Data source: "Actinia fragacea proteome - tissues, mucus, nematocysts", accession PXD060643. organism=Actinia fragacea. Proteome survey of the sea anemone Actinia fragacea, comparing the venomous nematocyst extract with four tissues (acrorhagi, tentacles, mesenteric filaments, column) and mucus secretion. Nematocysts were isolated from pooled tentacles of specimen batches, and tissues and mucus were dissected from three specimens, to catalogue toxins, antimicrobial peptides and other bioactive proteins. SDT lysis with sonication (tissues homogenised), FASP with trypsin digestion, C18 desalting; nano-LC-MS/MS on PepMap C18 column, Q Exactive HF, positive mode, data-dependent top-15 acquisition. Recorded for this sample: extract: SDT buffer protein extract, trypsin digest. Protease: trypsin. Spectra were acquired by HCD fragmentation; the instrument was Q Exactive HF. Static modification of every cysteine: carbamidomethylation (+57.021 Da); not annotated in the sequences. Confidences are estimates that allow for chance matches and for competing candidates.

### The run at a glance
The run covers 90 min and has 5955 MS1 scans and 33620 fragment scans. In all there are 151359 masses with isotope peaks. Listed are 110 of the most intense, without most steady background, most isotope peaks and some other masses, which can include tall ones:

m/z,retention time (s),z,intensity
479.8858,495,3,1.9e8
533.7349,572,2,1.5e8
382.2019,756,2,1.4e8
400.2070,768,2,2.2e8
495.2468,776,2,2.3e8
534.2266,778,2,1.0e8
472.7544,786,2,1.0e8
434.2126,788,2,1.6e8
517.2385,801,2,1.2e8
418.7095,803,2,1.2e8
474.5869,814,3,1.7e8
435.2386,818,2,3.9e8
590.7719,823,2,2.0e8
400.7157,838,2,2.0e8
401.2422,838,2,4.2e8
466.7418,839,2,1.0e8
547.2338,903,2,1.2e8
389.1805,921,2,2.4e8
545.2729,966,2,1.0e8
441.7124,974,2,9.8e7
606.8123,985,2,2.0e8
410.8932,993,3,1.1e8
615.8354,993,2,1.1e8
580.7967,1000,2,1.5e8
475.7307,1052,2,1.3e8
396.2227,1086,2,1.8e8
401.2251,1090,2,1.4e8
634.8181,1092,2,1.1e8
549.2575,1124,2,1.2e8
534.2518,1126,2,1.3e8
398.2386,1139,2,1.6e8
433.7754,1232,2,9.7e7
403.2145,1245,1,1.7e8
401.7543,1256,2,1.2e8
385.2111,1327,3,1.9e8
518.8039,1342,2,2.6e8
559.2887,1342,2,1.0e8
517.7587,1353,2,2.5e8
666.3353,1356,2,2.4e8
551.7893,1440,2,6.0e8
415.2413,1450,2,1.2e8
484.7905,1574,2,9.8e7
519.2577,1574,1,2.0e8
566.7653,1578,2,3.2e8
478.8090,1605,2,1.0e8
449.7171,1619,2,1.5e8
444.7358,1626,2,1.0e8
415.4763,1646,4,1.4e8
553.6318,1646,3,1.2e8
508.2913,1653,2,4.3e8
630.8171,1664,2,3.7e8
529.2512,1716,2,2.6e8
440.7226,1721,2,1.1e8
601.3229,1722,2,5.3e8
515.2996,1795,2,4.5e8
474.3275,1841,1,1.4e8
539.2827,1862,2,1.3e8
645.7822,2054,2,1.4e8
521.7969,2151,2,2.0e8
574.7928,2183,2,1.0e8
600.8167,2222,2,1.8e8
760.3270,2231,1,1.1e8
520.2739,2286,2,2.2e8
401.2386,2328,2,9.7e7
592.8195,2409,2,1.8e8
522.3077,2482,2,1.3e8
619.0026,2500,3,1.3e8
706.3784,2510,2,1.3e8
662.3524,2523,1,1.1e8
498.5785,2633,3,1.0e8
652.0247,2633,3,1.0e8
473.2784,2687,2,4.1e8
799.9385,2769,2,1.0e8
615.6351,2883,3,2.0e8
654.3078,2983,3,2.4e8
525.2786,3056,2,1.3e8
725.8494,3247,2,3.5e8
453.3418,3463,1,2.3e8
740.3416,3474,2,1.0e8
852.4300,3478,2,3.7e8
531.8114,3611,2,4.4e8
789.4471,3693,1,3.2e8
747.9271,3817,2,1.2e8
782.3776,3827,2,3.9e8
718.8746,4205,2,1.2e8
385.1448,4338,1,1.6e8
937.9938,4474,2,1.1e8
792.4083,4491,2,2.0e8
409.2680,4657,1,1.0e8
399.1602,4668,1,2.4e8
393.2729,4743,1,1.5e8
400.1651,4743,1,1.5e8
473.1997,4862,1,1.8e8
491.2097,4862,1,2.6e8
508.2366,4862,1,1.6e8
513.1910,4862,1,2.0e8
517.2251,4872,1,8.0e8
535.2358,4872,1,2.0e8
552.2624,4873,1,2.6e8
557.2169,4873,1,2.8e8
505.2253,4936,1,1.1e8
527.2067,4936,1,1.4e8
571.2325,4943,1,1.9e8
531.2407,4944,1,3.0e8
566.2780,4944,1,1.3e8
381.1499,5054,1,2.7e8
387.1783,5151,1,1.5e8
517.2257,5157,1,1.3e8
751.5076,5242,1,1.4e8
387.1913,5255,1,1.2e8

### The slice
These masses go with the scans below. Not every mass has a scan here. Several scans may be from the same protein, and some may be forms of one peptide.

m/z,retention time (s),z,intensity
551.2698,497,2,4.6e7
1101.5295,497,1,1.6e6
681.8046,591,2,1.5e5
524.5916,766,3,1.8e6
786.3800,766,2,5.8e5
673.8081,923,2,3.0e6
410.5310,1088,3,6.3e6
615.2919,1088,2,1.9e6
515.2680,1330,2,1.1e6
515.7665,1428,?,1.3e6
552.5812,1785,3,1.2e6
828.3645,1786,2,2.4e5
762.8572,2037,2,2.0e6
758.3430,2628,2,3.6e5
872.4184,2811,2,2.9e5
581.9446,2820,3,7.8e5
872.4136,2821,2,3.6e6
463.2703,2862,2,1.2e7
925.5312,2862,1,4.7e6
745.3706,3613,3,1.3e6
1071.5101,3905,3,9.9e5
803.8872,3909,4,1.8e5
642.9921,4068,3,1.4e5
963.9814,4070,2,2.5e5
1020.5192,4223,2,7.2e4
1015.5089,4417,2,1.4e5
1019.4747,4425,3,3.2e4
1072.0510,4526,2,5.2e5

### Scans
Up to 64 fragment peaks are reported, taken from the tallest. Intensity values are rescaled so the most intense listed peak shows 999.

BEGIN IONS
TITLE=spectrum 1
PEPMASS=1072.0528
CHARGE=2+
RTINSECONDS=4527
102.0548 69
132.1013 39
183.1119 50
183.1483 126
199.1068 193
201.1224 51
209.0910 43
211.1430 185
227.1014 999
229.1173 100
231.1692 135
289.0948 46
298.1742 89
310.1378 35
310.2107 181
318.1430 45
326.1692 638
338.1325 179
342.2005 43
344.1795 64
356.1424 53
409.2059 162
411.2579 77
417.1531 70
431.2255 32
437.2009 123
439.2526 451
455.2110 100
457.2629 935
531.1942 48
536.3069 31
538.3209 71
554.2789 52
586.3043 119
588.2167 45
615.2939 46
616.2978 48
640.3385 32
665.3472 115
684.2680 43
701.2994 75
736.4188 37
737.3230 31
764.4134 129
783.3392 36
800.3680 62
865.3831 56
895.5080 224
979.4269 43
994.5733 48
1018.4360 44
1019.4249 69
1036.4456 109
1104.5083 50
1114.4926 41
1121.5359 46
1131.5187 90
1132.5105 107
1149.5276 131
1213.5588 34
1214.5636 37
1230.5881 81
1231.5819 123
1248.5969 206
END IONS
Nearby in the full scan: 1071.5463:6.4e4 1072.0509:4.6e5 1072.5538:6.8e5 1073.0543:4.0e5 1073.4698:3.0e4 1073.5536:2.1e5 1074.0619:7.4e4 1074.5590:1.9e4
Fragment assignments:
132.1013  y1 +L
231.1692  y2 +V
457.2629  y4 +PE
586.3043  y5 +E
895.5080  y8 +PIV
994.5733  y9 +V
737.3230  b6
865.3831  b7 +Q
979.4269  b8 +N
1036.4456  b9 +G
1149.5276  b10 +I
1248.5969  b11 +V
342.2005  y3-H2O
439.2526  y4-H2O
318.1430  b3-H2O
431.2255  b4-H2O
1018.4360  b9-H2O
1019.4249  b9-NH3
1131.5187  b10-H2O
1132.5105  b10-NH3
1230.5881  b11-H2O
1121.5359  a10
183.1483  internal PI-CO
199.1068  internal EP-CO
201.1224  internal VE-CO
209.0910  internal EP-H2O
211.1430  internal PI
227.1014  internal EP
229.1173  internal VE
289.0948  internal CQ
310.2107  internal IVP
326.1692  internal VEP
338.1325  internal EPE-H2O
356.1424  internal EPE
417.1531  internal CQQ
455.2110  internal VEPE
531.1942  internal CQQN
536.3069  internal PIVEP
665.3472  internal PIVEPE
102.0548  immonium E
Possible sequences:
1) YATICQQNGIVPIVEPEVL [high, 99%]

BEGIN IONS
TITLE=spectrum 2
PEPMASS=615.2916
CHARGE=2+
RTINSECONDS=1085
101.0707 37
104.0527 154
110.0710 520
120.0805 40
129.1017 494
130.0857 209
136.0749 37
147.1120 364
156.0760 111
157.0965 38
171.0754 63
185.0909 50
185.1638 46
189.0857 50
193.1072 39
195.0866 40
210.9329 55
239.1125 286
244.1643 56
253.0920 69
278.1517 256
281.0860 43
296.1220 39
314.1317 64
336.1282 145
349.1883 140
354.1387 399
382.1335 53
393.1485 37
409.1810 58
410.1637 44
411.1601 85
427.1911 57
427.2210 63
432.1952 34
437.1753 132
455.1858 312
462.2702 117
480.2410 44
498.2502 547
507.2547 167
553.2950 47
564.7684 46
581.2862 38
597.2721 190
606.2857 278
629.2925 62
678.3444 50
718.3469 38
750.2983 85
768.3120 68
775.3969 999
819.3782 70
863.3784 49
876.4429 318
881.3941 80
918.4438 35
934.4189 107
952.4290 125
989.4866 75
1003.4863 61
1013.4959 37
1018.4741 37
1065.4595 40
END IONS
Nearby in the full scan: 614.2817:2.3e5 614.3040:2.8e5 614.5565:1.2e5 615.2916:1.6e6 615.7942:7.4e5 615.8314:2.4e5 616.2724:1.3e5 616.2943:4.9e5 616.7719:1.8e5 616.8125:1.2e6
Fragment assignments:
147.1120  y1 +K
278.1517  y2 +M
349.1883  y3 +A
462.2702  y4 +L
678.3444  y6 +SE
775.3969  y7 +P
876.4429  y8 +T
1013.4959  y9 +H
507.2547  y9 2+
564.7684  y10 2+ +D
354.1387  b3 +TDH
455.1858  b4 +T
768.3120  b7 +PSE
881.3941  b8 +L
952.4290  b9 +A
129.1017  y1-H2O
130.0857  y1-NH3
498.2502  y9-H2O 2+
336.1282  b3-H2O
437.1753  b4-H2O
750.2983  b7-H2O
863.3784  b8-H2O
432.1952  b8-H2O 2+
934.4189  b9-H2O
1065.4595  b10-H2O
189.0857  a2
427.1911  a4
606.2857  parent-H2O 2+
157.0965  internal PS-CO
185.0909  internal PS
239.1125  internal HT
253.0920  internal DH
296.1220  internal PSE-H2O
314.1317  internal PSE
629.2925  internal PSELAM
104.0527  immonium M
110.0710  immonium H
Possible sequences:
1) TDHTPSELAMK [high, 99%]

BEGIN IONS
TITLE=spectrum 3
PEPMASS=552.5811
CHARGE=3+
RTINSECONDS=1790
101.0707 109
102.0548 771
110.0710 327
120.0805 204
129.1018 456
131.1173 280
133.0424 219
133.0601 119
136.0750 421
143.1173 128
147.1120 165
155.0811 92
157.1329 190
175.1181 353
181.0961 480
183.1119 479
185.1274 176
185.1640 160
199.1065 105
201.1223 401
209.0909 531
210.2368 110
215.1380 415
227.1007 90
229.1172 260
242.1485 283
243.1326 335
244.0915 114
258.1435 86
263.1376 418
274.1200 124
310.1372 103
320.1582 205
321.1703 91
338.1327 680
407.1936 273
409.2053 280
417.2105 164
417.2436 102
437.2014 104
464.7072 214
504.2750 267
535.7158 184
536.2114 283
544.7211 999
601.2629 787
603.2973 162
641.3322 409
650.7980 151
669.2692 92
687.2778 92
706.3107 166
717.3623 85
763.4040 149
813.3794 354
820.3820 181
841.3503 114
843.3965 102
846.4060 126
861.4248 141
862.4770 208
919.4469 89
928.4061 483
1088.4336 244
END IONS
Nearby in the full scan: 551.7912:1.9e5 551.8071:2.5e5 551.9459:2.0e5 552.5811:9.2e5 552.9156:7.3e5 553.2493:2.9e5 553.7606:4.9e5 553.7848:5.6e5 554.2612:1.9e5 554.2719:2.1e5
Fragment assignments:
175.1181  y1 +R
417.2436  y3 +LE
504.2750  y4 +S
641.3322  y5 +H
321.1703  y5 2+
813.3794  y7 +GD
407.1936  y7 2+
928.4061  y8 +D
464.7072  y8 2+
1088.4336  y9 +C
544.7211  y9 2+
601.2629  y10 2+ +L
650.7980  y11 2+ +V
227.1007  b2 +EP
535.7158  y9-H2O 2+
536.2114  y9-NH3 2+
706.3107  y12-H2O 2+
209.0909  b2-H2O
338.1327  b3-H2O
437.2014  b4-H2O
102.0548  a1
199.1065  a2
183.1119  internal SL-H2O
201.1223  internal SL
215.1380  internal LE-CO
229.1172  internal EV
243.1326  internal LE
274.1200  internal LC
110.0710  immonium H
133.0424  immonium C(cam)
Possible sequences:
1) EPEVLCDGDHSLER [high, 99%]

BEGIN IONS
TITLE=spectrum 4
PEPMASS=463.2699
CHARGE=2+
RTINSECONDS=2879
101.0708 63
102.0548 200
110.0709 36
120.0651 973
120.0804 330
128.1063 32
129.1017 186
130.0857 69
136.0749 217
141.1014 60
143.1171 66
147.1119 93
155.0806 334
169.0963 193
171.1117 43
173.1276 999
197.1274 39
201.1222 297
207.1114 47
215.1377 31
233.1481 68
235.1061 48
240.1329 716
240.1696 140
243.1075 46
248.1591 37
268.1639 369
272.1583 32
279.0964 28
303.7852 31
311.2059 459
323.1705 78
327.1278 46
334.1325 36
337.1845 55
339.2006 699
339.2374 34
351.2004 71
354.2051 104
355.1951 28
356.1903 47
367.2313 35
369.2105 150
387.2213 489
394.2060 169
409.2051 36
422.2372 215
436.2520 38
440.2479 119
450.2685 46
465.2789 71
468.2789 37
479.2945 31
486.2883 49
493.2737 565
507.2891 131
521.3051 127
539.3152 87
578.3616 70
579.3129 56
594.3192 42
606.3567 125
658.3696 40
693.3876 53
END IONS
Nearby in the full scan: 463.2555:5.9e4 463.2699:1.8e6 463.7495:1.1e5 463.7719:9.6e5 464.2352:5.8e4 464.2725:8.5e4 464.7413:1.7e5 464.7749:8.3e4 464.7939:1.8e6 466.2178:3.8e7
Fragment assignments:
120.0651  y1 +T
233.1481  y2 +I
387.2213  y4 +PG
486.2883  y5 +V
201.1222  b2 +TV
369.2105  b4 +PA
440.2479  b5 +A
539.3152  b6 +V
693.3876  b8 +PG
102.0548  y1-H2O
215.1377  y2-H2O
272.1583  y3-H2O
468.2789  y5-H2O
351.2004  b4-H2O
422.2372  b5-H2O
521.3051  b6-H2O
173.1276  a2
240.1329  internal PAA
268.1639  internal VPA
339.2006  internal VPAA
367.2313  internal VPGI
436.2520  internal PAAVP
493.2737  internal PAAVPG
Possible sequences:
1) TVPAAVPGIT [high, 99%]

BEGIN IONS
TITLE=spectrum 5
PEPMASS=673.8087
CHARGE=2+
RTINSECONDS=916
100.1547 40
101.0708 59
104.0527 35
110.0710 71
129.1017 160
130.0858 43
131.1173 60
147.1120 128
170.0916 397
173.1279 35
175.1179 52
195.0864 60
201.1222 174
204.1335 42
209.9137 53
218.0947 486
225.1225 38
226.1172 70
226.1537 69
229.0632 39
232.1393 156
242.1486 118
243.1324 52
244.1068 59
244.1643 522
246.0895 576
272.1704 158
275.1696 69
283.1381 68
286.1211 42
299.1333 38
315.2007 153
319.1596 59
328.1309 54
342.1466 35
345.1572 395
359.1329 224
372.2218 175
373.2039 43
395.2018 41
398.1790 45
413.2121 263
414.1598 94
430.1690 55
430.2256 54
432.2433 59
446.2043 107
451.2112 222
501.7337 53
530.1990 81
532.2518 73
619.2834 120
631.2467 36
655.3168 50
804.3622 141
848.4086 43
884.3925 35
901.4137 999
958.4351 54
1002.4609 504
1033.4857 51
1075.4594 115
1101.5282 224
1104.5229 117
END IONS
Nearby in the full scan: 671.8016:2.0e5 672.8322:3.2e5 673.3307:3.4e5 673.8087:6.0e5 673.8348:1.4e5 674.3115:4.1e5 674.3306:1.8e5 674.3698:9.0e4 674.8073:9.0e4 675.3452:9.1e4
Fragment assignments:
147.1120  y1 +K
275.1696  y2 +Q
372.2218  y3 +P
532.2518  y4 +C
619.2834  y5 +S
804.3622  y7 +GQ
901.4137  y8 +P
451.2112  y8 2+
1002.4609  y9 +T
501.7337  y9 2+
1101.5282  y10 +V
246.0895  b2 +NM
345.1572  b3 +V
446.2043  b4 +T
129.1017  y1-H2O
130.0858  y1-NH3
884.3925  y8-NH3
229.0632  b2-NH3
328.1309  b3-NH3
218.0947  a2
173.1279  internal VT-CO
201.1222  internal VT
226.1172  internal PQ
283.1381  internal PGQ
530.1990  internal PGQSC
101.0708  immonium Q
104.0527  immonium M
Possible sequences:
1) NMVTPGQSCPQK [high, 99%]

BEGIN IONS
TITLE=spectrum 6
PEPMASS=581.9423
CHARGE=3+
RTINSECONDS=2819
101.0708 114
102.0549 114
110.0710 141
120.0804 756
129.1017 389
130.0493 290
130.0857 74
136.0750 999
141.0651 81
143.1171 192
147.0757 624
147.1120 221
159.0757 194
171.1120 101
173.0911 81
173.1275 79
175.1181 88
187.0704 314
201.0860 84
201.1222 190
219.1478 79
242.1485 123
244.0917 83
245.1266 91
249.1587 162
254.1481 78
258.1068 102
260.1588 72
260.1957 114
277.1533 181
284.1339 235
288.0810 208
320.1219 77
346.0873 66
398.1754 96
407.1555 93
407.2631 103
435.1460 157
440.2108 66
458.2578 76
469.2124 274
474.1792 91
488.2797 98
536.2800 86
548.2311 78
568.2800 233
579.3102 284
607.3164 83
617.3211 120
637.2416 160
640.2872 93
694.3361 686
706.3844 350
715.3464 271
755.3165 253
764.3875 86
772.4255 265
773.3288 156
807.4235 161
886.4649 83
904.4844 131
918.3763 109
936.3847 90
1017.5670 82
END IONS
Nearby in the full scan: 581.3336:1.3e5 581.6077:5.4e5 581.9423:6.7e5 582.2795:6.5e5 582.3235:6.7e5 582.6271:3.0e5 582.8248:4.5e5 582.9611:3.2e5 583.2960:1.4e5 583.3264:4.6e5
Fragment assignments:
147.0757  y1 +Q
284.1339  y2 +H
398.1754  y3 +N
469.2124  y4 +A
568.2800  y5 +V
715.3464  y6 +F
187.0704  b2 +GE
258.1068  b3 +A
130.0493  y1-NH3
440.2108  b5-H2O
159.0757  a2
242.1485  internal LAG
244.0917  internal AGD
101.0708  immonium Q
102.0549  immonium E
110.0710  immonium H
120.0804  immonium F
Possible sequences:
1) GEASLAGDQSLFVANHQ [fairly high, 90%]

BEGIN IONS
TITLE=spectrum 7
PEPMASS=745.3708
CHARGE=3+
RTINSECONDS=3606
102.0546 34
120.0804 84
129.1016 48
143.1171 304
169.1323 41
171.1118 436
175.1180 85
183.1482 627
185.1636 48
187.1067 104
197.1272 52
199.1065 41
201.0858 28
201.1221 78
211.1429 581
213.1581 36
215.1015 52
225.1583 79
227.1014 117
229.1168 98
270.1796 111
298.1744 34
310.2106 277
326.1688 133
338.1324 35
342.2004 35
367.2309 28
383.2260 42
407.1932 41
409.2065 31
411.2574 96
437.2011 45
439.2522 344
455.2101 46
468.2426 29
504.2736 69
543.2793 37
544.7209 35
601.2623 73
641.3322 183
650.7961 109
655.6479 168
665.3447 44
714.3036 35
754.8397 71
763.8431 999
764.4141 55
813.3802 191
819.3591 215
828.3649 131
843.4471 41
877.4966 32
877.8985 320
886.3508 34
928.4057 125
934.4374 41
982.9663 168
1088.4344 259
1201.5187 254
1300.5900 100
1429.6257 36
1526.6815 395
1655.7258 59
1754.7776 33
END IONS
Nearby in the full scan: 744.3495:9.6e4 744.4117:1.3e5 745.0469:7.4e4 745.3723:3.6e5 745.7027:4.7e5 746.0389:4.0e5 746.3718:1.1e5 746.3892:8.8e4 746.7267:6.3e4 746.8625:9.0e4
Compared with scan 3, the neutral mass is about 578.37 Da heavier. Shared peaks include scan 3's y5, y7, y7 2+, y8, y9, y9 2+, y10 2+ and y11 2+.
Fragment assignments:
175.1180  y1 +R
504.2736  y4 +SLE
641.3322  y5 +H
813.3802  y7 +GD
407.1932  y7 2+
928.4057  y8 +D
1088.4344  y9 +C
544.7209  y9 2+
1201.5187  y10 +L
601.2623  y10 2+
1300.5900  y11 +V
650.7961  y11 2+
1429.6257  y12 +E
1526.6815  y13 +P
763.8431  y13 2+
1655.7258  y14 +E
828.3649  y14 2+
1754.7776  y15 +V
877.8985  y15 2+
934.4374  y16 2+ +I
982.9663  y17 2+ +P
655.6479  y17 3+
171.1118  b2 +GI
270.1796  b3 +V
367.2309  b4 +P
754.8397  y13-H2O 2+
819.3591  y14-H2O 2+
143.1171  a2
169.1323  internal VP-CO
183.1482  internal PI-CO
185.1636  internal IV-CO
197.1272  internal VP
199.1065  internal EP-CO
201.1221  internal SL
211.1429  internal PI
213.1581  internal IV
227.1014  internal EP
229.1168  internal VE
310.2106  internal IVP
326.1688  internal VEP
342.2004  internal IVE
439.2522  internal PIVE
455.2101  internal VEPE
665.3447  internal PIVEPE
714.3036  internal PEVLCD
102.0546  immonium E
Possible sequences:
1) GIVPIVEPEVLCDGDHSLER [high, 99%]

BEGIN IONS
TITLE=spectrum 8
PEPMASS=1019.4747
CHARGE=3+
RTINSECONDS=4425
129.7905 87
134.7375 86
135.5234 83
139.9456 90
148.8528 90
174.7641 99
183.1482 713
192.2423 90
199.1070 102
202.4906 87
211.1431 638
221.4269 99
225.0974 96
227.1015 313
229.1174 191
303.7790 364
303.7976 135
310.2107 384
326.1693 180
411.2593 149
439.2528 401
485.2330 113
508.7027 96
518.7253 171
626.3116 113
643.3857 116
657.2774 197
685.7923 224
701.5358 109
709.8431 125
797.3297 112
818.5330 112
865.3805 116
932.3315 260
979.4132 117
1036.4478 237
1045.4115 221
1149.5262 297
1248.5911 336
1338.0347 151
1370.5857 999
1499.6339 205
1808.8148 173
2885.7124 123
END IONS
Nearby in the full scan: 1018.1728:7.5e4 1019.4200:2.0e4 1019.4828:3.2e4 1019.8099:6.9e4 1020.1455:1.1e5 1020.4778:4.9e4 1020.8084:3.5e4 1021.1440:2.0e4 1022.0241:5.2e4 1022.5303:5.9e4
Against scan 1, the neutral mass is about 913.31 Da heavier. Shared peaks include that scan's b7, b8, b9, b10 and b11. Shifted by that mass: that scan's y1 to 1045.4115 (y9 here), y4 to 1370.5857 (y12 here), y5 to 1499.6339 (y13 here), y8 to 1808.8148 (y16 here).
Fragment assignments:
485.2330  y4
657.2774  y6 +GD
932.3315  y8 +CD
1045.4115  y9 +L
1370.5857  y12 +PEV
685.7923  y12 2+
1499.6339  y13 +E
1808.8148  y16 +PIV
865.3805  b7
979.4132  b8 +N
1036.4478  b9 +G
1149.5262  b10 +I
1248.5911  b11 +V
310.2107  internal IVP
326.1693  internal VEP
439.2528  internal PIVE
Possible sequences:
1) YATICQQNGIVPIVEPEVLCDGDHSLE [fairly high, 90%]

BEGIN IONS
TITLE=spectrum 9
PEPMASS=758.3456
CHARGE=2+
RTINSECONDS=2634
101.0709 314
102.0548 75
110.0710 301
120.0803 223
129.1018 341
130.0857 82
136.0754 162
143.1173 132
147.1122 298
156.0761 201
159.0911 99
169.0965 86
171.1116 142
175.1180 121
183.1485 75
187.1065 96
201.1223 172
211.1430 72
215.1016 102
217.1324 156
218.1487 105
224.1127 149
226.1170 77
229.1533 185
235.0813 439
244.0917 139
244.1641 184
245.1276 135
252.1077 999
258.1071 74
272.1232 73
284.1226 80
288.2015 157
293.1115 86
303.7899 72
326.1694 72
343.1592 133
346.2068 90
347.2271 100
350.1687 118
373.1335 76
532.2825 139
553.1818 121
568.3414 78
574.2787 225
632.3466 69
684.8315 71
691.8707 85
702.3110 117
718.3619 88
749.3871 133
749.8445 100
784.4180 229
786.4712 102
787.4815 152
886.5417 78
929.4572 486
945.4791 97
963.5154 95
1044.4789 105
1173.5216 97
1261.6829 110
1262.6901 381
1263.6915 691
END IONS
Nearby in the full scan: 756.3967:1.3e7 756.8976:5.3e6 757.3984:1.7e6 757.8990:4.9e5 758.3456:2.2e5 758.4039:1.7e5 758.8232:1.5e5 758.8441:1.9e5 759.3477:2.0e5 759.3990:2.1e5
Fragment assignments:
147.1122  y1 +K
218.1487  y2 +A
346.2068  y3 +Q
532.2825  y4 +W
718.3619  y5 +W
929.4572  y7 +PN
1044.4789  y8 +D
1173.5216  y9 +E
215.1016  b2 +VD
343.1592  b3 +Q
129.1018  y1-H2O
130.0857  y1-NH3
201.1223  y2-NH3
187.1065  a2
373.1335  internal DQE
101.0709  immonium Q
102.0548  immonium E
159.0911  immonium W
Possible sequences:
1) VDQEDPNWWQAK [high, 99%]

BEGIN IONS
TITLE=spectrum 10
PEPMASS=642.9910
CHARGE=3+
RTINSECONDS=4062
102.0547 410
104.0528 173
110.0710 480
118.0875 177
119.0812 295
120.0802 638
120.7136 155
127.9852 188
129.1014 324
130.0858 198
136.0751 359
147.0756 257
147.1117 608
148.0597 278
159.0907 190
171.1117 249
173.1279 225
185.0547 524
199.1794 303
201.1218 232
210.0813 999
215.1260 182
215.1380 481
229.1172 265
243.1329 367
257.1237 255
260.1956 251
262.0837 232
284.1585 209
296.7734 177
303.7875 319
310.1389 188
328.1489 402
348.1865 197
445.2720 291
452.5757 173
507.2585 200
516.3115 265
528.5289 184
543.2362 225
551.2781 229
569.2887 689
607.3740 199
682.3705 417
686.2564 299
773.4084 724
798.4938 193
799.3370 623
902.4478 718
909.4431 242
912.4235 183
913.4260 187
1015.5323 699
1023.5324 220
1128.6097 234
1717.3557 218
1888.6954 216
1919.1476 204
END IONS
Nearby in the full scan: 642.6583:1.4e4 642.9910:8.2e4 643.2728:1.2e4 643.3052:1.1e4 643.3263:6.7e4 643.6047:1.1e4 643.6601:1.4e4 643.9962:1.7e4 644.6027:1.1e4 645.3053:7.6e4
Fragment assignments:
147.1117  y1 +K
260.1956  y2 +L
445.2720  y4 +NA
516.3115  y5 +A
773.4084  y7 +EQ
902.4478  y8 +E
1015.5323  y9 +L
1128.6097  y10 +I
686.2564  b7
799.3370  b8 +L
912.4235  b9 +I
129.1014  y1-H2O
130.0858  y1-NH3
257.1237  internal ANA
310.1389  internal PET-H2O
328.1489  internal PET
569.2887  internal PETAGL
102.0547  immonium E
913.4260  b9 iso1
Possible sequences:
1) DDPETAGLILEEQANALK [high, 99%]

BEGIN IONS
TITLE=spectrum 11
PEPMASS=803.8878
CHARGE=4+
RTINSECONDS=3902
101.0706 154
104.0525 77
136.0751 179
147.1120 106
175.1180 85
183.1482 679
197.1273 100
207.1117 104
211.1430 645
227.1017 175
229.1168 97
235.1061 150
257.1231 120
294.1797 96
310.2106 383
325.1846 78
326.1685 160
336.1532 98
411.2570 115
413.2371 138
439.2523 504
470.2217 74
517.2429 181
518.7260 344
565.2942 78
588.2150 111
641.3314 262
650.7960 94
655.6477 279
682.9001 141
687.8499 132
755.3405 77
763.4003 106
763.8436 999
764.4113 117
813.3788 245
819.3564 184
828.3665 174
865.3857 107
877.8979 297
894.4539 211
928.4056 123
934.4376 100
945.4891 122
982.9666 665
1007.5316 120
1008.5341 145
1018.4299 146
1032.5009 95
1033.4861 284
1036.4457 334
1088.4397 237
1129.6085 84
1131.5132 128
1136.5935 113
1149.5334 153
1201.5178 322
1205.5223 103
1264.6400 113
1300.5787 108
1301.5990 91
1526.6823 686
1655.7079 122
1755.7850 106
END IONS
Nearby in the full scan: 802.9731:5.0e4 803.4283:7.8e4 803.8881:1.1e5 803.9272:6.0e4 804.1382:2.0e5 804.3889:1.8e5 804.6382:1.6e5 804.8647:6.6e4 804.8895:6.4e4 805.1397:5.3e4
Relative to scan 8, the neutral mass is about 156.12 Da heavier. Recurring here: that scan's b7, b9 and b10. Shifted by that mass, divided by the ion's charge: that scan's y6 to 813.3788 (y7 here), y8 to 1088.4397 (y9 here), y9 to 1201.5178 (y10 here), y12 to 1526.6823 (y13 here), y12 2+ to 763.8436 (y13 2+ here).
Fragment assignments:
175.1180  y1 +R
641.3314  y5
813.3788  y7 +GD
928.4056  y8 +D
1088.4397  y9 +C
1201.5178  y10 +L
1300.5787  y11 +V
650.7960  y11 2+
1526.6823  y13 +PE
763.8436  y13 2+
1655.7079  y14 +E
828.3665  y14 2+
877.8979  y15 2+ +V
934.4376  y16 2+ +I
982.9666  y17 2+ +P
655.6477  y17 3+
1032.5009  y18 2+ +V
235.1061  b2 +YA
336.1532  b3 +T
865.3857  b7
1036.4457  b9 +NG
1149.5334  b10 +I
819.3564  y14-H2O 2+
1018.4299  b9-H2O
1131.5132  b10-H2O
207.1117  a2
183.1482  internal PI-CO
197.1273  internal VP
211.1430  internal PI
227.1017  internal EP
229.1168  internal VE
257.1231  internal QQ
310.2106  internal IVP
326.1685  internal VEP
439.2523  internal PIVE
101.0706  immonium Q
136.0751  immonium Y
Possible sequences:
1) YATICQQNGIVPIVEPEVLCDGDHSLER [high, 99%]

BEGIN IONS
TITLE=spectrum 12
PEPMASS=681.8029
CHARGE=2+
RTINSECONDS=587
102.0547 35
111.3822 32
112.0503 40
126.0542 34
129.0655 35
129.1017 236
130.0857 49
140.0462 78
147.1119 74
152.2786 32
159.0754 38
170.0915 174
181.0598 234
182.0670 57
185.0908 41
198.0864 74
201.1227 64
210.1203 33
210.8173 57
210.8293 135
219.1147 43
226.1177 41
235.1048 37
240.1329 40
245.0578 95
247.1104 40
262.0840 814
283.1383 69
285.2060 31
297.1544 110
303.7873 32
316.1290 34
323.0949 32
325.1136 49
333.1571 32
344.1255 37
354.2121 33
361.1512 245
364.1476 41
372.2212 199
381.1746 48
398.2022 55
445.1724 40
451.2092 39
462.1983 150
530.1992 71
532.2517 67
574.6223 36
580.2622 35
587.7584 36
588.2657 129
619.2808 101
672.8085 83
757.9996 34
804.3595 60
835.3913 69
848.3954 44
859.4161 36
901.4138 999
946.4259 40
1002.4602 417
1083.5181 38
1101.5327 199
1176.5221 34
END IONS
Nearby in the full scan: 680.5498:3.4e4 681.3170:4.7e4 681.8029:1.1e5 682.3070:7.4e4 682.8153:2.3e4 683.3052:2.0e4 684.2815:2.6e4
Compared with scan 5, this peptide measures about 15.99 Da heavier. Shared peaks include scan 5's y3, y4, y5, y7, y8, y8 2+, y9 and y10. Moved by the same mass: scan 5's b2 to 262.0840, b3 to 361.1512, b4 to 462.1983.
Fragment assignments:
147.1119  y1 +K
372.2212  y3 +PQ
532.2517  y4 +C
619.2808  y5 +S
804.3595  y7 +GQ
901.4138  y8 +P
451.2092  y8 2+
1002.4602  y9 +T
1101.5327  y10 +V
262.0840  b2 +NM(ox)
361.1512  b3 +V
462.1983  b4 +T
129.1017  y1-H2O
130.0857  y1-NH3
354.2121  y3-H2O
1083.5181  y10-H2O
198.0864  b2-CH4SO
245.0578  b2-NH3
297.1544  b3-CH4SO
344.1255  b3-NH3
398.2022  b4-CH4SO
445.1724  b4-NH3
333.1571  a3
201.1227  internal VT
219.1147  internal M(ox)V-CO
226.1177  internal PQ
247.1104  internal M(ox)V
283.1383  internal PGQ
530.1992  internal PGQSC
Possible sequences:
1) NM(ox)VTPGQSCPQK [fairly high, 90%]

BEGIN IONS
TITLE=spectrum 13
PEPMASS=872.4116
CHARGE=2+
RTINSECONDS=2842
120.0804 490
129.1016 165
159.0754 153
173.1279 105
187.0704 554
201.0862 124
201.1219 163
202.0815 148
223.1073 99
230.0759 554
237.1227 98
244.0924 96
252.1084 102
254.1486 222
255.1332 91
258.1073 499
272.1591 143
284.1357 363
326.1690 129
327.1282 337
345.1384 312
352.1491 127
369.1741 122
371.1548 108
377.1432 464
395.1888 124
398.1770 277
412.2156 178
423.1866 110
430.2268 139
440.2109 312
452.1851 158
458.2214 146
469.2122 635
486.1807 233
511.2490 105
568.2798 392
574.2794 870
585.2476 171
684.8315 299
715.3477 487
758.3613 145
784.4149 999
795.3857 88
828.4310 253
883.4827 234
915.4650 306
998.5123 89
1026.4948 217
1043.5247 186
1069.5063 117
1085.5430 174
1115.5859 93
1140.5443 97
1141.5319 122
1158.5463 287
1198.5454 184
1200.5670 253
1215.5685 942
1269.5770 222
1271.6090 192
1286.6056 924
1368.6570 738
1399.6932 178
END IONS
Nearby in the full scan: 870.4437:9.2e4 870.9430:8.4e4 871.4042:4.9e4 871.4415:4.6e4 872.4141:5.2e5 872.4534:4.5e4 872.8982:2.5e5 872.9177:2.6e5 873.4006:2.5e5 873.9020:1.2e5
The same neutral mass as scan 6, in a different charge state and at about the same time. The peaks in common include scan 6's b2, b3, y2, y3, y4, y5 and y6.
Fragment assignments:
284.1357  y2 +HQ
398.1770  y3 +N
469.2122  y4 +A
568.2798  y5 +V
715.3477  y6 +F
828.4310  y7 +L
915.4650  y8 +S
1043.5247  y9 +Q
1158.5463  y10 +D
1215.5685  y11 +G
1286.6056  y12 +A
1399.6932  y13 +L
187.0704  b2 +GE
258.1073  b3 +A
345.1384  b4 +S
458.2214  b5 +L
452.1851  y4-NH3
1026.4948  y9-NH3
1140.5443  y10-H2O
1198.5454  y11-NH3
1269.5770  y12-NH3
327.1282  b4-H2O
440.2109  b5-H2O
511.2490  b6-H2O
159.0754  a2
430.2268  a5
173.1279  internal SL-CO
201.0862  internal EA
201.1219  internal SL
244.0924  internal DQ
252.1084  internal NH
254.1486  internal ASL-H2O
272.1591  internal ASL
120.0804  immonium F
Possible sequences:
1) GEASLAGDQSLFVANHQ [high, 99%]

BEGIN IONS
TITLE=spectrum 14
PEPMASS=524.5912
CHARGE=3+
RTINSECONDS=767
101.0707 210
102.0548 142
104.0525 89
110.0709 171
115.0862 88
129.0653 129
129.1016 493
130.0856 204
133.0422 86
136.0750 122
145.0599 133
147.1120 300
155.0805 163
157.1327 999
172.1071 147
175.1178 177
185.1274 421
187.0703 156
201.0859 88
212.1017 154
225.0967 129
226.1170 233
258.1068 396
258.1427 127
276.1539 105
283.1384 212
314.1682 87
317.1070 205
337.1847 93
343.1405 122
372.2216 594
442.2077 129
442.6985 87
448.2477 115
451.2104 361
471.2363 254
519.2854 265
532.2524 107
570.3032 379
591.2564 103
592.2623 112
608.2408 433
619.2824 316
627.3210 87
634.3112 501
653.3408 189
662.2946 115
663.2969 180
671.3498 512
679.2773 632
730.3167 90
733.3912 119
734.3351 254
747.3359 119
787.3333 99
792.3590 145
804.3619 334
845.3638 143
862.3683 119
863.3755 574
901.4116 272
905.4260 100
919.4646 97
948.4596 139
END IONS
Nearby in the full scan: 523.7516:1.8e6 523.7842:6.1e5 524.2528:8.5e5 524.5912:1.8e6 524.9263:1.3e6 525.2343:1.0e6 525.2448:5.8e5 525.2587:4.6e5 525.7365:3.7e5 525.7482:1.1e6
Against scan 5, this peptide measures about 225.15 Da heavier. Shared peaks include that scan's y1, y3, y4, y5, y7, y8 and y8 2+. Moved by the same mass: that scan's b2 to 471.2363 (b4 here), b3 to 570.3032 (b5 here), b4 to 671.3498 (b6 here).
Fragment assignments:
147.1120  y1 +K
372.2216  y3 +PQ
532.2524  y4 +C
619.2824  y5 +S
747.3359  y6 +Q
804.3619  y7 +G
901.4116  y8 +P
451.2104  y8 2+
471.2363  b4
570.3032  b5 +V
671.3498  b6 +T
129.1016  y1-H2O
130.0856  y1-NH3
258.1427  y2-NH3
730.3167  y6-NH3
787.3333  y7-NH3
442.2077  y8-H2O 2+
442.6985  y8-NH3 2+
653.3408  b6-H2O
592.2623  b11-NH3 2+
283.1384  internal PGQ
343.1405  internal PNM
101.0707  immonium Q
104.0525  immonium M
133.0422  immonium C(cam)
Possible sequences:
1) KPNMVTPGQSCPQK [high, 99%]

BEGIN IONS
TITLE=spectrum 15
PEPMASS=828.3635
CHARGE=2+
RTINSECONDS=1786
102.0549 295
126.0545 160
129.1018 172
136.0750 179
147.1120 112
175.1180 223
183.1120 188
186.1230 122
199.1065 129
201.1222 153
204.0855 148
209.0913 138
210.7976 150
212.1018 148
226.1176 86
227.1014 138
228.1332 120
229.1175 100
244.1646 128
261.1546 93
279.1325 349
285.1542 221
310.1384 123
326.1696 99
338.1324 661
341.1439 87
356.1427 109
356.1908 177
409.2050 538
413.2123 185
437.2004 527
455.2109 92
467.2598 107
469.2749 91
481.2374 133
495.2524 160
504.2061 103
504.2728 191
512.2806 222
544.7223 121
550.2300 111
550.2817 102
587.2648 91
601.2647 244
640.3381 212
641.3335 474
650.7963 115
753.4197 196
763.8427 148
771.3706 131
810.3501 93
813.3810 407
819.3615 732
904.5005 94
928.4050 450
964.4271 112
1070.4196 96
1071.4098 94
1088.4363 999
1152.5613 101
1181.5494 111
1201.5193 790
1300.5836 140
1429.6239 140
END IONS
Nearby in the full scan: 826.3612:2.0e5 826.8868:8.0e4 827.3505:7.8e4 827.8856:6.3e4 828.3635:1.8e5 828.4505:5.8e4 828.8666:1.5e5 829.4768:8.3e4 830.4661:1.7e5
The same neutral mass as scan 3, at another charge and at about the same time. Shared peaks include scan 3's y4, y5, y7, y8, y9, y9 2+, y10 2+ and y11 2+.
Fragment assignments:
175.1180  y1 +R
504.2728  y4 +SLE
641.3335  y5 +H
813.3810  y7 +GD
928.4050  y8 +D
1088.4363  y9 +C
544.7223  y9 2+
1201.5193  y10 +L
601.2647  y10 2+
1300.5836  y11 +V
650.7963  y11 2+
1429.6239  y12 +E
763.8427  y13 2+ +P
227.1014  b2 +EP
356.1427  b3 +E
455.2109  b4 +V
1070.4196  y9-H2O
1071.4098  y9-NH3
209.0913  b2-H2O
338.1324  b3-H2O
437.2004  b4-H2O
550.2817  b5-H2O
102.0549  a1
199.1065  a2
819.3615  parent-H2O 2+
183.1120  internal SL-H2O
201.1222  internal SL
229.1175  internal EV
326.1696  internal PEV
Possible sequences:
1) EPEVLCDGDHSLER [high, 99%]

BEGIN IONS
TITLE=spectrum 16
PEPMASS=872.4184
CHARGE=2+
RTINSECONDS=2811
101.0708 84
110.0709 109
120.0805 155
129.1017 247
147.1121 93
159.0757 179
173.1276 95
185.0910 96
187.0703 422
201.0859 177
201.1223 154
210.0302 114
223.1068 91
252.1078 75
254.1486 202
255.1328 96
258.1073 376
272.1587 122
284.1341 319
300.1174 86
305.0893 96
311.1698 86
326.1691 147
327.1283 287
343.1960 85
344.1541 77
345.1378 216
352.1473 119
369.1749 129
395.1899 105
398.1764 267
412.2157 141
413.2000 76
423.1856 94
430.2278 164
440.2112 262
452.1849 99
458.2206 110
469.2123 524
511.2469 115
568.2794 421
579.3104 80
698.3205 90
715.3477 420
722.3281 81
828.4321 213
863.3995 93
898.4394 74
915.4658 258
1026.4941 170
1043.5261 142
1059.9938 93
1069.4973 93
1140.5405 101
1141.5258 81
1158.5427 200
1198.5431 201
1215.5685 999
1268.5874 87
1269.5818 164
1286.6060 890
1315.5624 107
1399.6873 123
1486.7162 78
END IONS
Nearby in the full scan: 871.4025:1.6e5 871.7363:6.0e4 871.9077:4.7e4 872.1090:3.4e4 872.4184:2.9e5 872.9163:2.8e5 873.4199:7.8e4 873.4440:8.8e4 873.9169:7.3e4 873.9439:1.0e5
Same precursor as scan 13. The peaks in common include that scan's y6, y7, y8, y9, y10, y11, y12 and y13.
Fragment assignments:
284.1341  y2 +HQ
398.1764  y3 +N
469.2123  y4 +A
568.2794  y5 +V
715.3477  y6 +F
828.4321  y7 +L
915.4658  y8 +S
1043.5261  y9 +Q
1158.5427  y10 +D
1215.5685  y11 +G
1286.6060  y12 +A
1399.6873  y13 +L
1486.7162  y14 +S
187.0703  b2 +GE
258.1073  b3 +A
345.1378  b4 +S
458.2206  b5 +L
452.1849  y4-NH3
698.3205  y6-NH3
898.4394  y8-NH3
1026.4941  y9-NH3
1140.5405  y10-H2O
1141.5258  y10-NH3
1198.5431  y11-NH3
1268.5874  y12-H2O
1269.5818  y12-NH3
327.1283  b4-H2O
440.2112  b5-H2O
511.2469  b6-H2O
159.0757  a2
430.2278  a5
173.1276  internal SL-CO
201.0859  internal EA
201.1223  internal SL
252.1078  internal NH
254.1486  internal ASL-H2O
272.1587  internal ASL
343.1960  internal ASLA
101.0708  immonium Q
110.0709  immonium H
120.0805  immonium F
Possible sequences:
1) GEASLAGDQSLFVANHQ [high, 99%]

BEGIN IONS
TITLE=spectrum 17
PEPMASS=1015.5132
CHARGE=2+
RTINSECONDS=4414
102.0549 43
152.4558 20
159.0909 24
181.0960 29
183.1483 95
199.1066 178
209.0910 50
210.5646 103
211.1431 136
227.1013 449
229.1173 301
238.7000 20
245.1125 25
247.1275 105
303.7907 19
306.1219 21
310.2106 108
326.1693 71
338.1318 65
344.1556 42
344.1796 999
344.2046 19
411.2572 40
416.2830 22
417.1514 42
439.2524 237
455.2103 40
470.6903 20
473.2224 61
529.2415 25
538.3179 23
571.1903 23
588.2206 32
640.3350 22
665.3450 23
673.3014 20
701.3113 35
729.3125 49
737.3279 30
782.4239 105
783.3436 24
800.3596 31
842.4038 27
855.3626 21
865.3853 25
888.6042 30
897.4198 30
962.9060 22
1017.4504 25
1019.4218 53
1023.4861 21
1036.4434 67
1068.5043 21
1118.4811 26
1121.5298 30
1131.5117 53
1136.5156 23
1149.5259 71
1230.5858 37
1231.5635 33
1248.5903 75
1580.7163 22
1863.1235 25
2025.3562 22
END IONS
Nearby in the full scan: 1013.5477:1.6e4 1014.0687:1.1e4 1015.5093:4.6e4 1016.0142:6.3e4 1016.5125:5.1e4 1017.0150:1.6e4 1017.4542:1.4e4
Against scan 1, this peptide measures about 113.08 Da lighter. Shared peaks include scan 1's b6, b7, b9, b10 and b11. Shifted by that mass: scan 1's y4 to 344.1796 (y3 here), y5 to 473.2224 (y4 here), y8 to 782.4239 (y7 here).
Fragment assignments:
247.1275  y2 +EV
344.1796  y3 +P
473.2224  y4 +E
782.4239  y7 +PIV
737.3279  b6
865.3853  b7 +Q
1036.4434  b9 +NG
1149.5259  b10 +I
1248.5903  b11 +V
229.1173  y2-H2O
326.1693  y3-H2O
455.2103  y4-H2O
1019.4218  b9-NH3
1131.5117  b10-H2O
1230.5858  b11-H2O
1231.5635  b11-NH3
1121.5298  a10
183.1483  internal PI-CO
199.1066  internal EP-CO
209.0910  internal EP-H2O
211.1431  internal PI
227.1013  internal EP
310.2106  internal IVP
417.1514  internal CQQ
439.2524  internal PIVE
665.3450  internal PIVEPE
102.0549  immonium E
Possible sequences:
1) YATICQQNGIVPIVEPEV [fairly high, 90%]

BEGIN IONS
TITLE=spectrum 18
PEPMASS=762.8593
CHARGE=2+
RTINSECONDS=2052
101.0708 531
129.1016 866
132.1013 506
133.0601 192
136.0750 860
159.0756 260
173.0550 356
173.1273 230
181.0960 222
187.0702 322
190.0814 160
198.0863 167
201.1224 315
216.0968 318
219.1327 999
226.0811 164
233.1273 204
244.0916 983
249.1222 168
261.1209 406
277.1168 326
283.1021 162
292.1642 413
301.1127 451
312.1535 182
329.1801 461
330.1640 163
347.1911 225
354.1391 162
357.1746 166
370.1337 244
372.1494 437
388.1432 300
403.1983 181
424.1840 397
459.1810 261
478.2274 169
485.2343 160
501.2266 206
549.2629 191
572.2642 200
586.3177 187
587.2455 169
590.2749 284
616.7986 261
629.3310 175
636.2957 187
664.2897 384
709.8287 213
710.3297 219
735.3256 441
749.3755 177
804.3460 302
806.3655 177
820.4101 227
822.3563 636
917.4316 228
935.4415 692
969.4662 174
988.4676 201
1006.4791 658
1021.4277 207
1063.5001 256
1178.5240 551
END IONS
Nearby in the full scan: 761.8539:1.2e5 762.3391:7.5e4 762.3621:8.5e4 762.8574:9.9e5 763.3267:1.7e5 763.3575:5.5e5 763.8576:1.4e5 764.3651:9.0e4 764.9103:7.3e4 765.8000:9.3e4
Fragment assignments:
132.1013  y1 +L
219.1327  y2 +S
347.1911  y3 +Q
590.2749  y6 +AGD
187.0702  b2 +GE
478.2274  b4 +YK
664.2897  b6 +GE
735.3256  b7 +A
822.3563  b8 +S
935.4415  b9 +L
1006.4791  b10 +A
1063.5001  b11 +G
1178.5240  b12 +D
201.1224  y2-H2O
329.1801  y3-H2O
330.1640  y3-NH3
501.2266  y5-H2O
572.2642  y6-H2O
804.3460  b8-H2O
917.4316  b9-H2O
988.4676  b10-H2O
159.0756  a2
636.2957  a6
173.0550  internal GD
198.0863  internal QS-H2O
216.0968  internal QS
244.0916  internal DQ
292.1642  internal YK
301.1127  internal GDQ
357.1746  internal LAGD
372.1494  internal AGDQ
388.1432  internal GDQS
101.0708  immonium Q
136.0750  immonium Y
Possible sequences:
1) GEYKGEASLAGDQSL [high, 99%]

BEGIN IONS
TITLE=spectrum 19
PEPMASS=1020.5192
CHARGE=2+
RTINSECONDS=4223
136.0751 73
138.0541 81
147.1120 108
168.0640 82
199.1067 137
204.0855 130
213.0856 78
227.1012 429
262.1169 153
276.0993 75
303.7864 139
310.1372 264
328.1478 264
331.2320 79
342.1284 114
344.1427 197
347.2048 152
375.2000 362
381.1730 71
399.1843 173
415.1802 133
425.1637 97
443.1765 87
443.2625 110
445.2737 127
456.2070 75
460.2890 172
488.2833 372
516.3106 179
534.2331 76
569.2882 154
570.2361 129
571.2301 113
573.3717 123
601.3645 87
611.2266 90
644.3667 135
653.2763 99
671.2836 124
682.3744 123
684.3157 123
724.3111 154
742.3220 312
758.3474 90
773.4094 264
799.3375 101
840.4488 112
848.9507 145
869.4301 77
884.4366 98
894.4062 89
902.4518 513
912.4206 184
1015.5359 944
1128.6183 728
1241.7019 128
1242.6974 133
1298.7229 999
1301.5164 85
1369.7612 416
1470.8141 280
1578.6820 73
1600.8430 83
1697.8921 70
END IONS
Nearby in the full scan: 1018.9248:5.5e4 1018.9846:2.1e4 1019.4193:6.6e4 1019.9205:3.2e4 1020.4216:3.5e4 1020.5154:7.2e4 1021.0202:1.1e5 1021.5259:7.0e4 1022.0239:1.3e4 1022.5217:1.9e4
Against scan 10, this peptide measures about 113.07 Da heavier. Recurring here: that scan's y1, y4, y5, y7, y8, y9 and y10. Shifted by that mass: that scan's b7 to 799.3375 (b8 here), b8 to 912.4206 (b9 here).
Fragment assignments:
147.1120  y1 +K
331.2320  y3 +AL
445.2737  y4 +N
516.3106  y5 +A
644.3667  y6 +Q
773.4094  y7 +E
902.4518  y8 +E
1015.5359  y9 +L
1128.6183  y10 +I
1241.7019  y11 +L
1298.7229  y12 +G
1369.7612  y13 +A
1470.8141  y14 +T
848.9507  y16 2+ +PE
344.1427  b3 +LDD
570.2361  b5 +PE
671.2836  b6 +T
742.3220  b7 +A
799.3375  b8 +G
912.4206  b9 +L
884.4366  y8-H2O
653.2763  b6-H2O
724.3111  b7-H2O
894.4062  b9-H2O
199.1067  internal PE-CO
213.0856  internal DP
227.1012  internal PE
310.1372  internal PET-H2O
328.1478  internal PET
342.1284  internal DPE
399.1843  internal PETA
443.1765  internal DPET
456.2070  internal PETAG
569.2882  internal PETAGL
1242.6974  y11 iso1
Possible sequences:
1) LDDPETAGLILEEQANALK [high, 99%]

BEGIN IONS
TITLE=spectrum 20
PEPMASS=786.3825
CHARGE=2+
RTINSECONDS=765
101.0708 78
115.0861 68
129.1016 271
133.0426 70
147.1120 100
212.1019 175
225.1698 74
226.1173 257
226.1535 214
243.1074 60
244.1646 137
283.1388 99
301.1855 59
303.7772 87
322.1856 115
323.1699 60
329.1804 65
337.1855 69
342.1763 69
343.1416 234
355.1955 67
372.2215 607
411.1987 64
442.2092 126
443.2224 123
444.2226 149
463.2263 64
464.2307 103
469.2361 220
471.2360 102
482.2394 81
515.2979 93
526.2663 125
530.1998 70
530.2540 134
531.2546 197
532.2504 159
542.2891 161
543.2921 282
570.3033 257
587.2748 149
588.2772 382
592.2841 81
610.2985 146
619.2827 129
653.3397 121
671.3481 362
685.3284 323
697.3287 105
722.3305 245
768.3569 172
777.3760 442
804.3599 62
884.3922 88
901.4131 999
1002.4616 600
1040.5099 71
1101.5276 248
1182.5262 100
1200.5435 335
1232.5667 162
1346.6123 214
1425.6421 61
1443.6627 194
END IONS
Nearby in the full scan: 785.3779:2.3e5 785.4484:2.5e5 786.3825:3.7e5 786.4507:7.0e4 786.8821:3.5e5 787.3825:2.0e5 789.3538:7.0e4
Same neutral mass as scan 14, at another charge and at about the same time. Recurring here: that scan's b5, b6, y1, y3, y4, y5, y7 and y8.
Fragment assignments:
147.1120  y1 +K
372.2215  y3 +PQ
532.2504  y4 +C
619.2827  y5 +S
804.3599  y7 +GQ
901.4131  y8 +P
1002.4616  y9 +T
1101.5276  y10 +V
1232.5667  y11 +M
1346.6123  y12 +N
1443.6627  y13 +P
722.3305  y13 2+
226.1535  b2 +KP
471.2360  b4 +NM
570.3033  b5 +V
671.3481  b6 +T
1040.5099  b10
1200.5435  b11 +C
1425.6421  b13 +PQ
129.1016  y1-H2O
355.1955  y3-NH3
884.3922  y8-NH3
442.2092  y8-H2O 2+
322.1856  b3-H2O
323.1699  b3-NH3
653.3397  b6-H2O
1182.5262  b11-H2O
777.3760  parent-H2O 2+
212.1019  internal PN
226.1173  internal PQ
283.1388  internal PGQ
343.1416  internal PNM
530.1998  internal PGQSC
101.0708  immonium Q
133.0426  immonium C(cam)
Possible sequences:
1) KPNMVTPGQSCPQK [high, 99%]

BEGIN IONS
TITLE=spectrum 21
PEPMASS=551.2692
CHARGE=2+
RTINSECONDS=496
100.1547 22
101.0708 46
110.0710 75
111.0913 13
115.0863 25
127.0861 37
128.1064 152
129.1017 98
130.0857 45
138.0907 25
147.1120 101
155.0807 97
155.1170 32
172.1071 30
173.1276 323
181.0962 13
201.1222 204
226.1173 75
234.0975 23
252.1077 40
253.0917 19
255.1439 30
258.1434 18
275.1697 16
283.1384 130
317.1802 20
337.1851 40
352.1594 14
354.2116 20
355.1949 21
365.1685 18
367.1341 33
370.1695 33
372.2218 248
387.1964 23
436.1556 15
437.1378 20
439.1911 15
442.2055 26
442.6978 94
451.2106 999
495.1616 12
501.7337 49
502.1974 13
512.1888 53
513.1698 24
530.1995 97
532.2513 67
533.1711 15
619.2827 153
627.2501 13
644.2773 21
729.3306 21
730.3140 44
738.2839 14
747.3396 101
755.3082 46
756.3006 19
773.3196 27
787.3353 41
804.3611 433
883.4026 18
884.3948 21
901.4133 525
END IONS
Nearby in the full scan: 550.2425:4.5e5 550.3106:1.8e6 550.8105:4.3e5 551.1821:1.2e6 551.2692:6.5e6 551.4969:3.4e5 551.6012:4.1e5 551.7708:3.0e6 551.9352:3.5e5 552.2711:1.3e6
Compared with scan 5, the neutral mass is about 245.08 Da lighter. The peaks in common include scan 5's y2, y3, y4, y5, y7, y8, y8 2+ and y9 2+. Shifted by that mass: scan 5's b4 to 201.1222 (b2 here).
Fragment assignments:
147.1120  y1 +K
275.1697  y2 +Q
372.2218  y3 +P
532.2513  y4 +C
619.2827  y5 +S
747.3396  y6 +Q
804.3611  y7 +G
901.4133  y8 +P
451.2106  y8 2+
501.7337  y9 2+ +T
201.1222  b2 +VT
355.1949  b4 +PG
730.3140  b7 +QSC
129.1017  y1-H2O
130.0857  y1-NH3
258.1434  y2-NH3
354.2116  y3-H2O
729.3306  y6-H2O
365.1685  y6-H2O 2+
787.3353  y7-NH3
883.4026  y8-H2O
884.3948  y8-NH3
442.2055  y8-H2O 2+
442.6978  y8-NH3 2+
337.1851  b4-H2O
173.1276  a2
127.0861  internal PG-CO
155.0807  internal PG
226.1173  internal PQ
283.1384  internal PGQ
370.1695  internal PGQS
530.1995  internal PGQSC
627.2501  internal PGQSCP
101.0708  immonium Q
Possible sequences:
1) VTPGQSCPQK [high, 99%]

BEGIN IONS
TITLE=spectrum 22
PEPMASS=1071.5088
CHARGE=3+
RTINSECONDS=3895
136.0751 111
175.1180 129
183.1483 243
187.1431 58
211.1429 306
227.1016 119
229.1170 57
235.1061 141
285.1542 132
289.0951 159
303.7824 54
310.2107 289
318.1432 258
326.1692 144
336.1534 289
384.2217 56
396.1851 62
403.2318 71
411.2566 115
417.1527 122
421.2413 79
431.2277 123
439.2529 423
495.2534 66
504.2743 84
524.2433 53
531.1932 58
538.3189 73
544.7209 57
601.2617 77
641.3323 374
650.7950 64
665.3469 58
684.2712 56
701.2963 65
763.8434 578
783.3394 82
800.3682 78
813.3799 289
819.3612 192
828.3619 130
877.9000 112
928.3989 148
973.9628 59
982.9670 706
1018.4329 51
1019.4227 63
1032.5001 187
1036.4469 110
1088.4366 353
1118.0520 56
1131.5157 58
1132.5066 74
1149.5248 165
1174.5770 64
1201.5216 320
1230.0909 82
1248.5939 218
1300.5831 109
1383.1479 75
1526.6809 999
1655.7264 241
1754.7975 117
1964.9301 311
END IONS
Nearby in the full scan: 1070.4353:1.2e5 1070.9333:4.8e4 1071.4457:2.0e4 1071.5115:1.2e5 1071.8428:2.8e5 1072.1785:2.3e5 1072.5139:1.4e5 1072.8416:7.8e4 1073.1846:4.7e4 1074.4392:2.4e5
The same neutral mass as scan 11, at another charge and at about the same time. Shared peaks include scan 11's y11 2+, y13, y13 2+, y14, y14 2+, y15 2+, y17 2+ and y18 2+.
Fragment assignments:
175.1180  y1 +R
504.2743  y4 +SLE
641.3323  y5 +H
813.3799  y7 +GD
928.3989  y8 +D
1088.4366  y9 +C
544.7209  y9 2+
1201.5216  y10 +L
601.2617  y10 2+
1300.5831  y11 +V
650.7950  y11 2+
1526.6809  y13 +PE
763.8434  y13 2+
1655.7264  y14 +E
828.3619  y14 2+
1754.7975  y15 +V
877.9000  y15 2+
1964.9301  y17 +PI
982.9670  y17 2+
1032.5001  y18 2+ +V
1174.5770  y21 2+ +NGI
235.1061  b2 +YA
336.1534  b3 +T
1036.4469  b9
1149.5248  b10 +I
1248.5939  b11 +V
819.3612  y14-H2O 2+
973.9628  y17-H2O 2+
1230.0909  y22-NH3 2+
318.1432  b3-H2O
431.2277  b4-H2O
1018.4329  b9-H2O
1019.4227  b9-NH3
1131.5157  b10-H2O
1132.5066  b10-NH3
183.1483  internal PI-CO
211.1429  internal PI
227.1016  internal EP
229.1170  internal VE
285.1542  internal NGI
289.0951  internal CQ
310.2107  internal IVP
326.1692  internal VEP
384.2217  internal NGIV
417.1527  internal CQQ
439.2529  internal PIVE
531.1932  internal CQQN
665.3469  internal PIVEPE
136.0751  immonium Y
Possible sequences:
1) YATICQQNGIVPIVEPEVLCDGDHSLER [high, 99%]

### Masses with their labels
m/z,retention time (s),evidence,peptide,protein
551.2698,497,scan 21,VTPGQSCPQK,Fructose-bisphosphate aldolase (A0A6P8H7K2)
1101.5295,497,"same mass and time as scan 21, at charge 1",VTPGQSCPQK,Fructose-bisphosphate aldolase (A0A6P8H7K2)
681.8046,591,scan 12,NM(ox)VTPGQSCPQK,Fructose-bisphosphate aldolase (A0A6P8H7K2)
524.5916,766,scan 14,KPNMVTPGQSCPQK,Fructose-bisphosphate aldolase (A0A6P8H7K2)
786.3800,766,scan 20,KPNMVTPGQSCPQK,Fructose-bisphosphate aldolase (A0A6P8H7K2)
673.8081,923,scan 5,NMVTPGQSCPQK,Fructose-bisphosphate aldolase (A0A6P8H7K2)
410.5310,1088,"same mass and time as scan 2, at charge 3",TDHTPSELAMK,Fructose-bisphosphate aldolase (A0A6P8H7K2)
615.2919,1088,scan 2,TDHTPSELAMK,Fructose-bisphosphate aldolase (A0A6P8H7K2)
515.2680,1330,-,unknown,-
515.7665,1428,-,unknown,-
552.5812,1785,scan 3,EPEVLCDGDHSLER,Fructose-bisphosphate aldolase (A0A6P8H7K2)
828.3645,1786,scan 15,EPEVLCDGDHSLER,Fructose-bisphosphate aldolase (A0A6P8H7K2)
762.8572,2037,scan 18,GEYKGEASLAGDQSL,Fructose-bisphosphate aldolase (A0A6P8H7K2)
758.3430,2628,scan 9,VDQEDPNWWQAK,MAGUK p55 subfamily member 6-like isoform X1 (A0A6P8HW41)
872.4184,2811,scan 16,GEASLAGDQSLFVANHQ,Fructose-bisphosphate aldolase (A0A6P8H7K2)
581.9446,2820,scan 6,GEASLAGDQSLFVANHQ,Fructose-bisphosphate aldolase (A0A6P8H7K2)
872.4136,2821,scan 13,GEASLAGDQSLFVANHQ,Fructose-bisphosphate aldolase (A0A6P8H7K2)
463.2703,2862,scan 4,TVPAAVPGIT,Fructose-bisphosphate aldolase (A0A6P8H7K2)
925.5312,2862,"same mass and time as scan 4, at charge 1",TVPAAVPGIT,Fructose-bisphosphate aldolase (A0A6P8H7K2)
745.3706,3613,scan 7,GIVPIVEPEVLCDGDHSLER,Fructose-bisphosphate aldolase (A0A6P8H7K2)
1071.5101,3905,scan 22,YATICQQNGIVPIVEPEVLCDGDHSLER,Fructose-bisphosphate aldolase (A0A6P8H7K2)
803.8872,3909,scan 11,YATICQQNGIVPIVEPEVLCDGDHSLER,Fructose-bisphosphate aldolase (A0A6P8H7K2)
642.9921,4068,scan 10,DDPETAGLILEEQANALK,MAGUK p55 subfamily member 6-like isoform X1 (A0A6P8HW41)
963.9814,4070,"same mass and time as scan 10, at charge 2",DDPETAGLILEEQANALK,MAGUK p55 subfamily member 6-like isoform X1 (A0A6P8HW41)
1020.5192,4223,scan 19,LDDPETAGLILEEQANALK,MAGUK p55 subfamily member 6-like isoform X1 (A0A6P8HW41)
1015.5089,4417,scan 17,YATICQQNGIVPIVEPEV,Fructose-bisphosphate aldolase (A0A6P8H7K2)
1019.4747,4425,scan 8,YATICQQNGIVPIVEPEVLCDGDHSLE,Fructose-bisphosphate aldolase (A0A6P8H7K2)
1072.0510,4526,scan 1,YATICQQNGIVPIVEPEVL,Fructose-bisphosphate aldolase (A0A6P8H7K2)

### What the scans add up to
- Scans 1, 2, 3, 4, 5, 6, 7, 8, 11, 12, 13, 14, 15, 16, 17, 18, 20, 21 and 22: 13 peptides of Fructose-bisphosphate aldolase (LOC116288771, A0A6P8H7K2, Actinia tenebrosa). These scans cover residues 152-162, 171-198, 227-240, 257-266 and 338-358 of its 359 residues.
- Scans 9, 10 and 19: 3 peptides of MAGUK p55 subfamily member 6-like isoform X1 (LOC116295784, A0A6P8HW41, Actinia tenebrosa). These scans cover residues 23-41 and 264-275 of its 549 residues.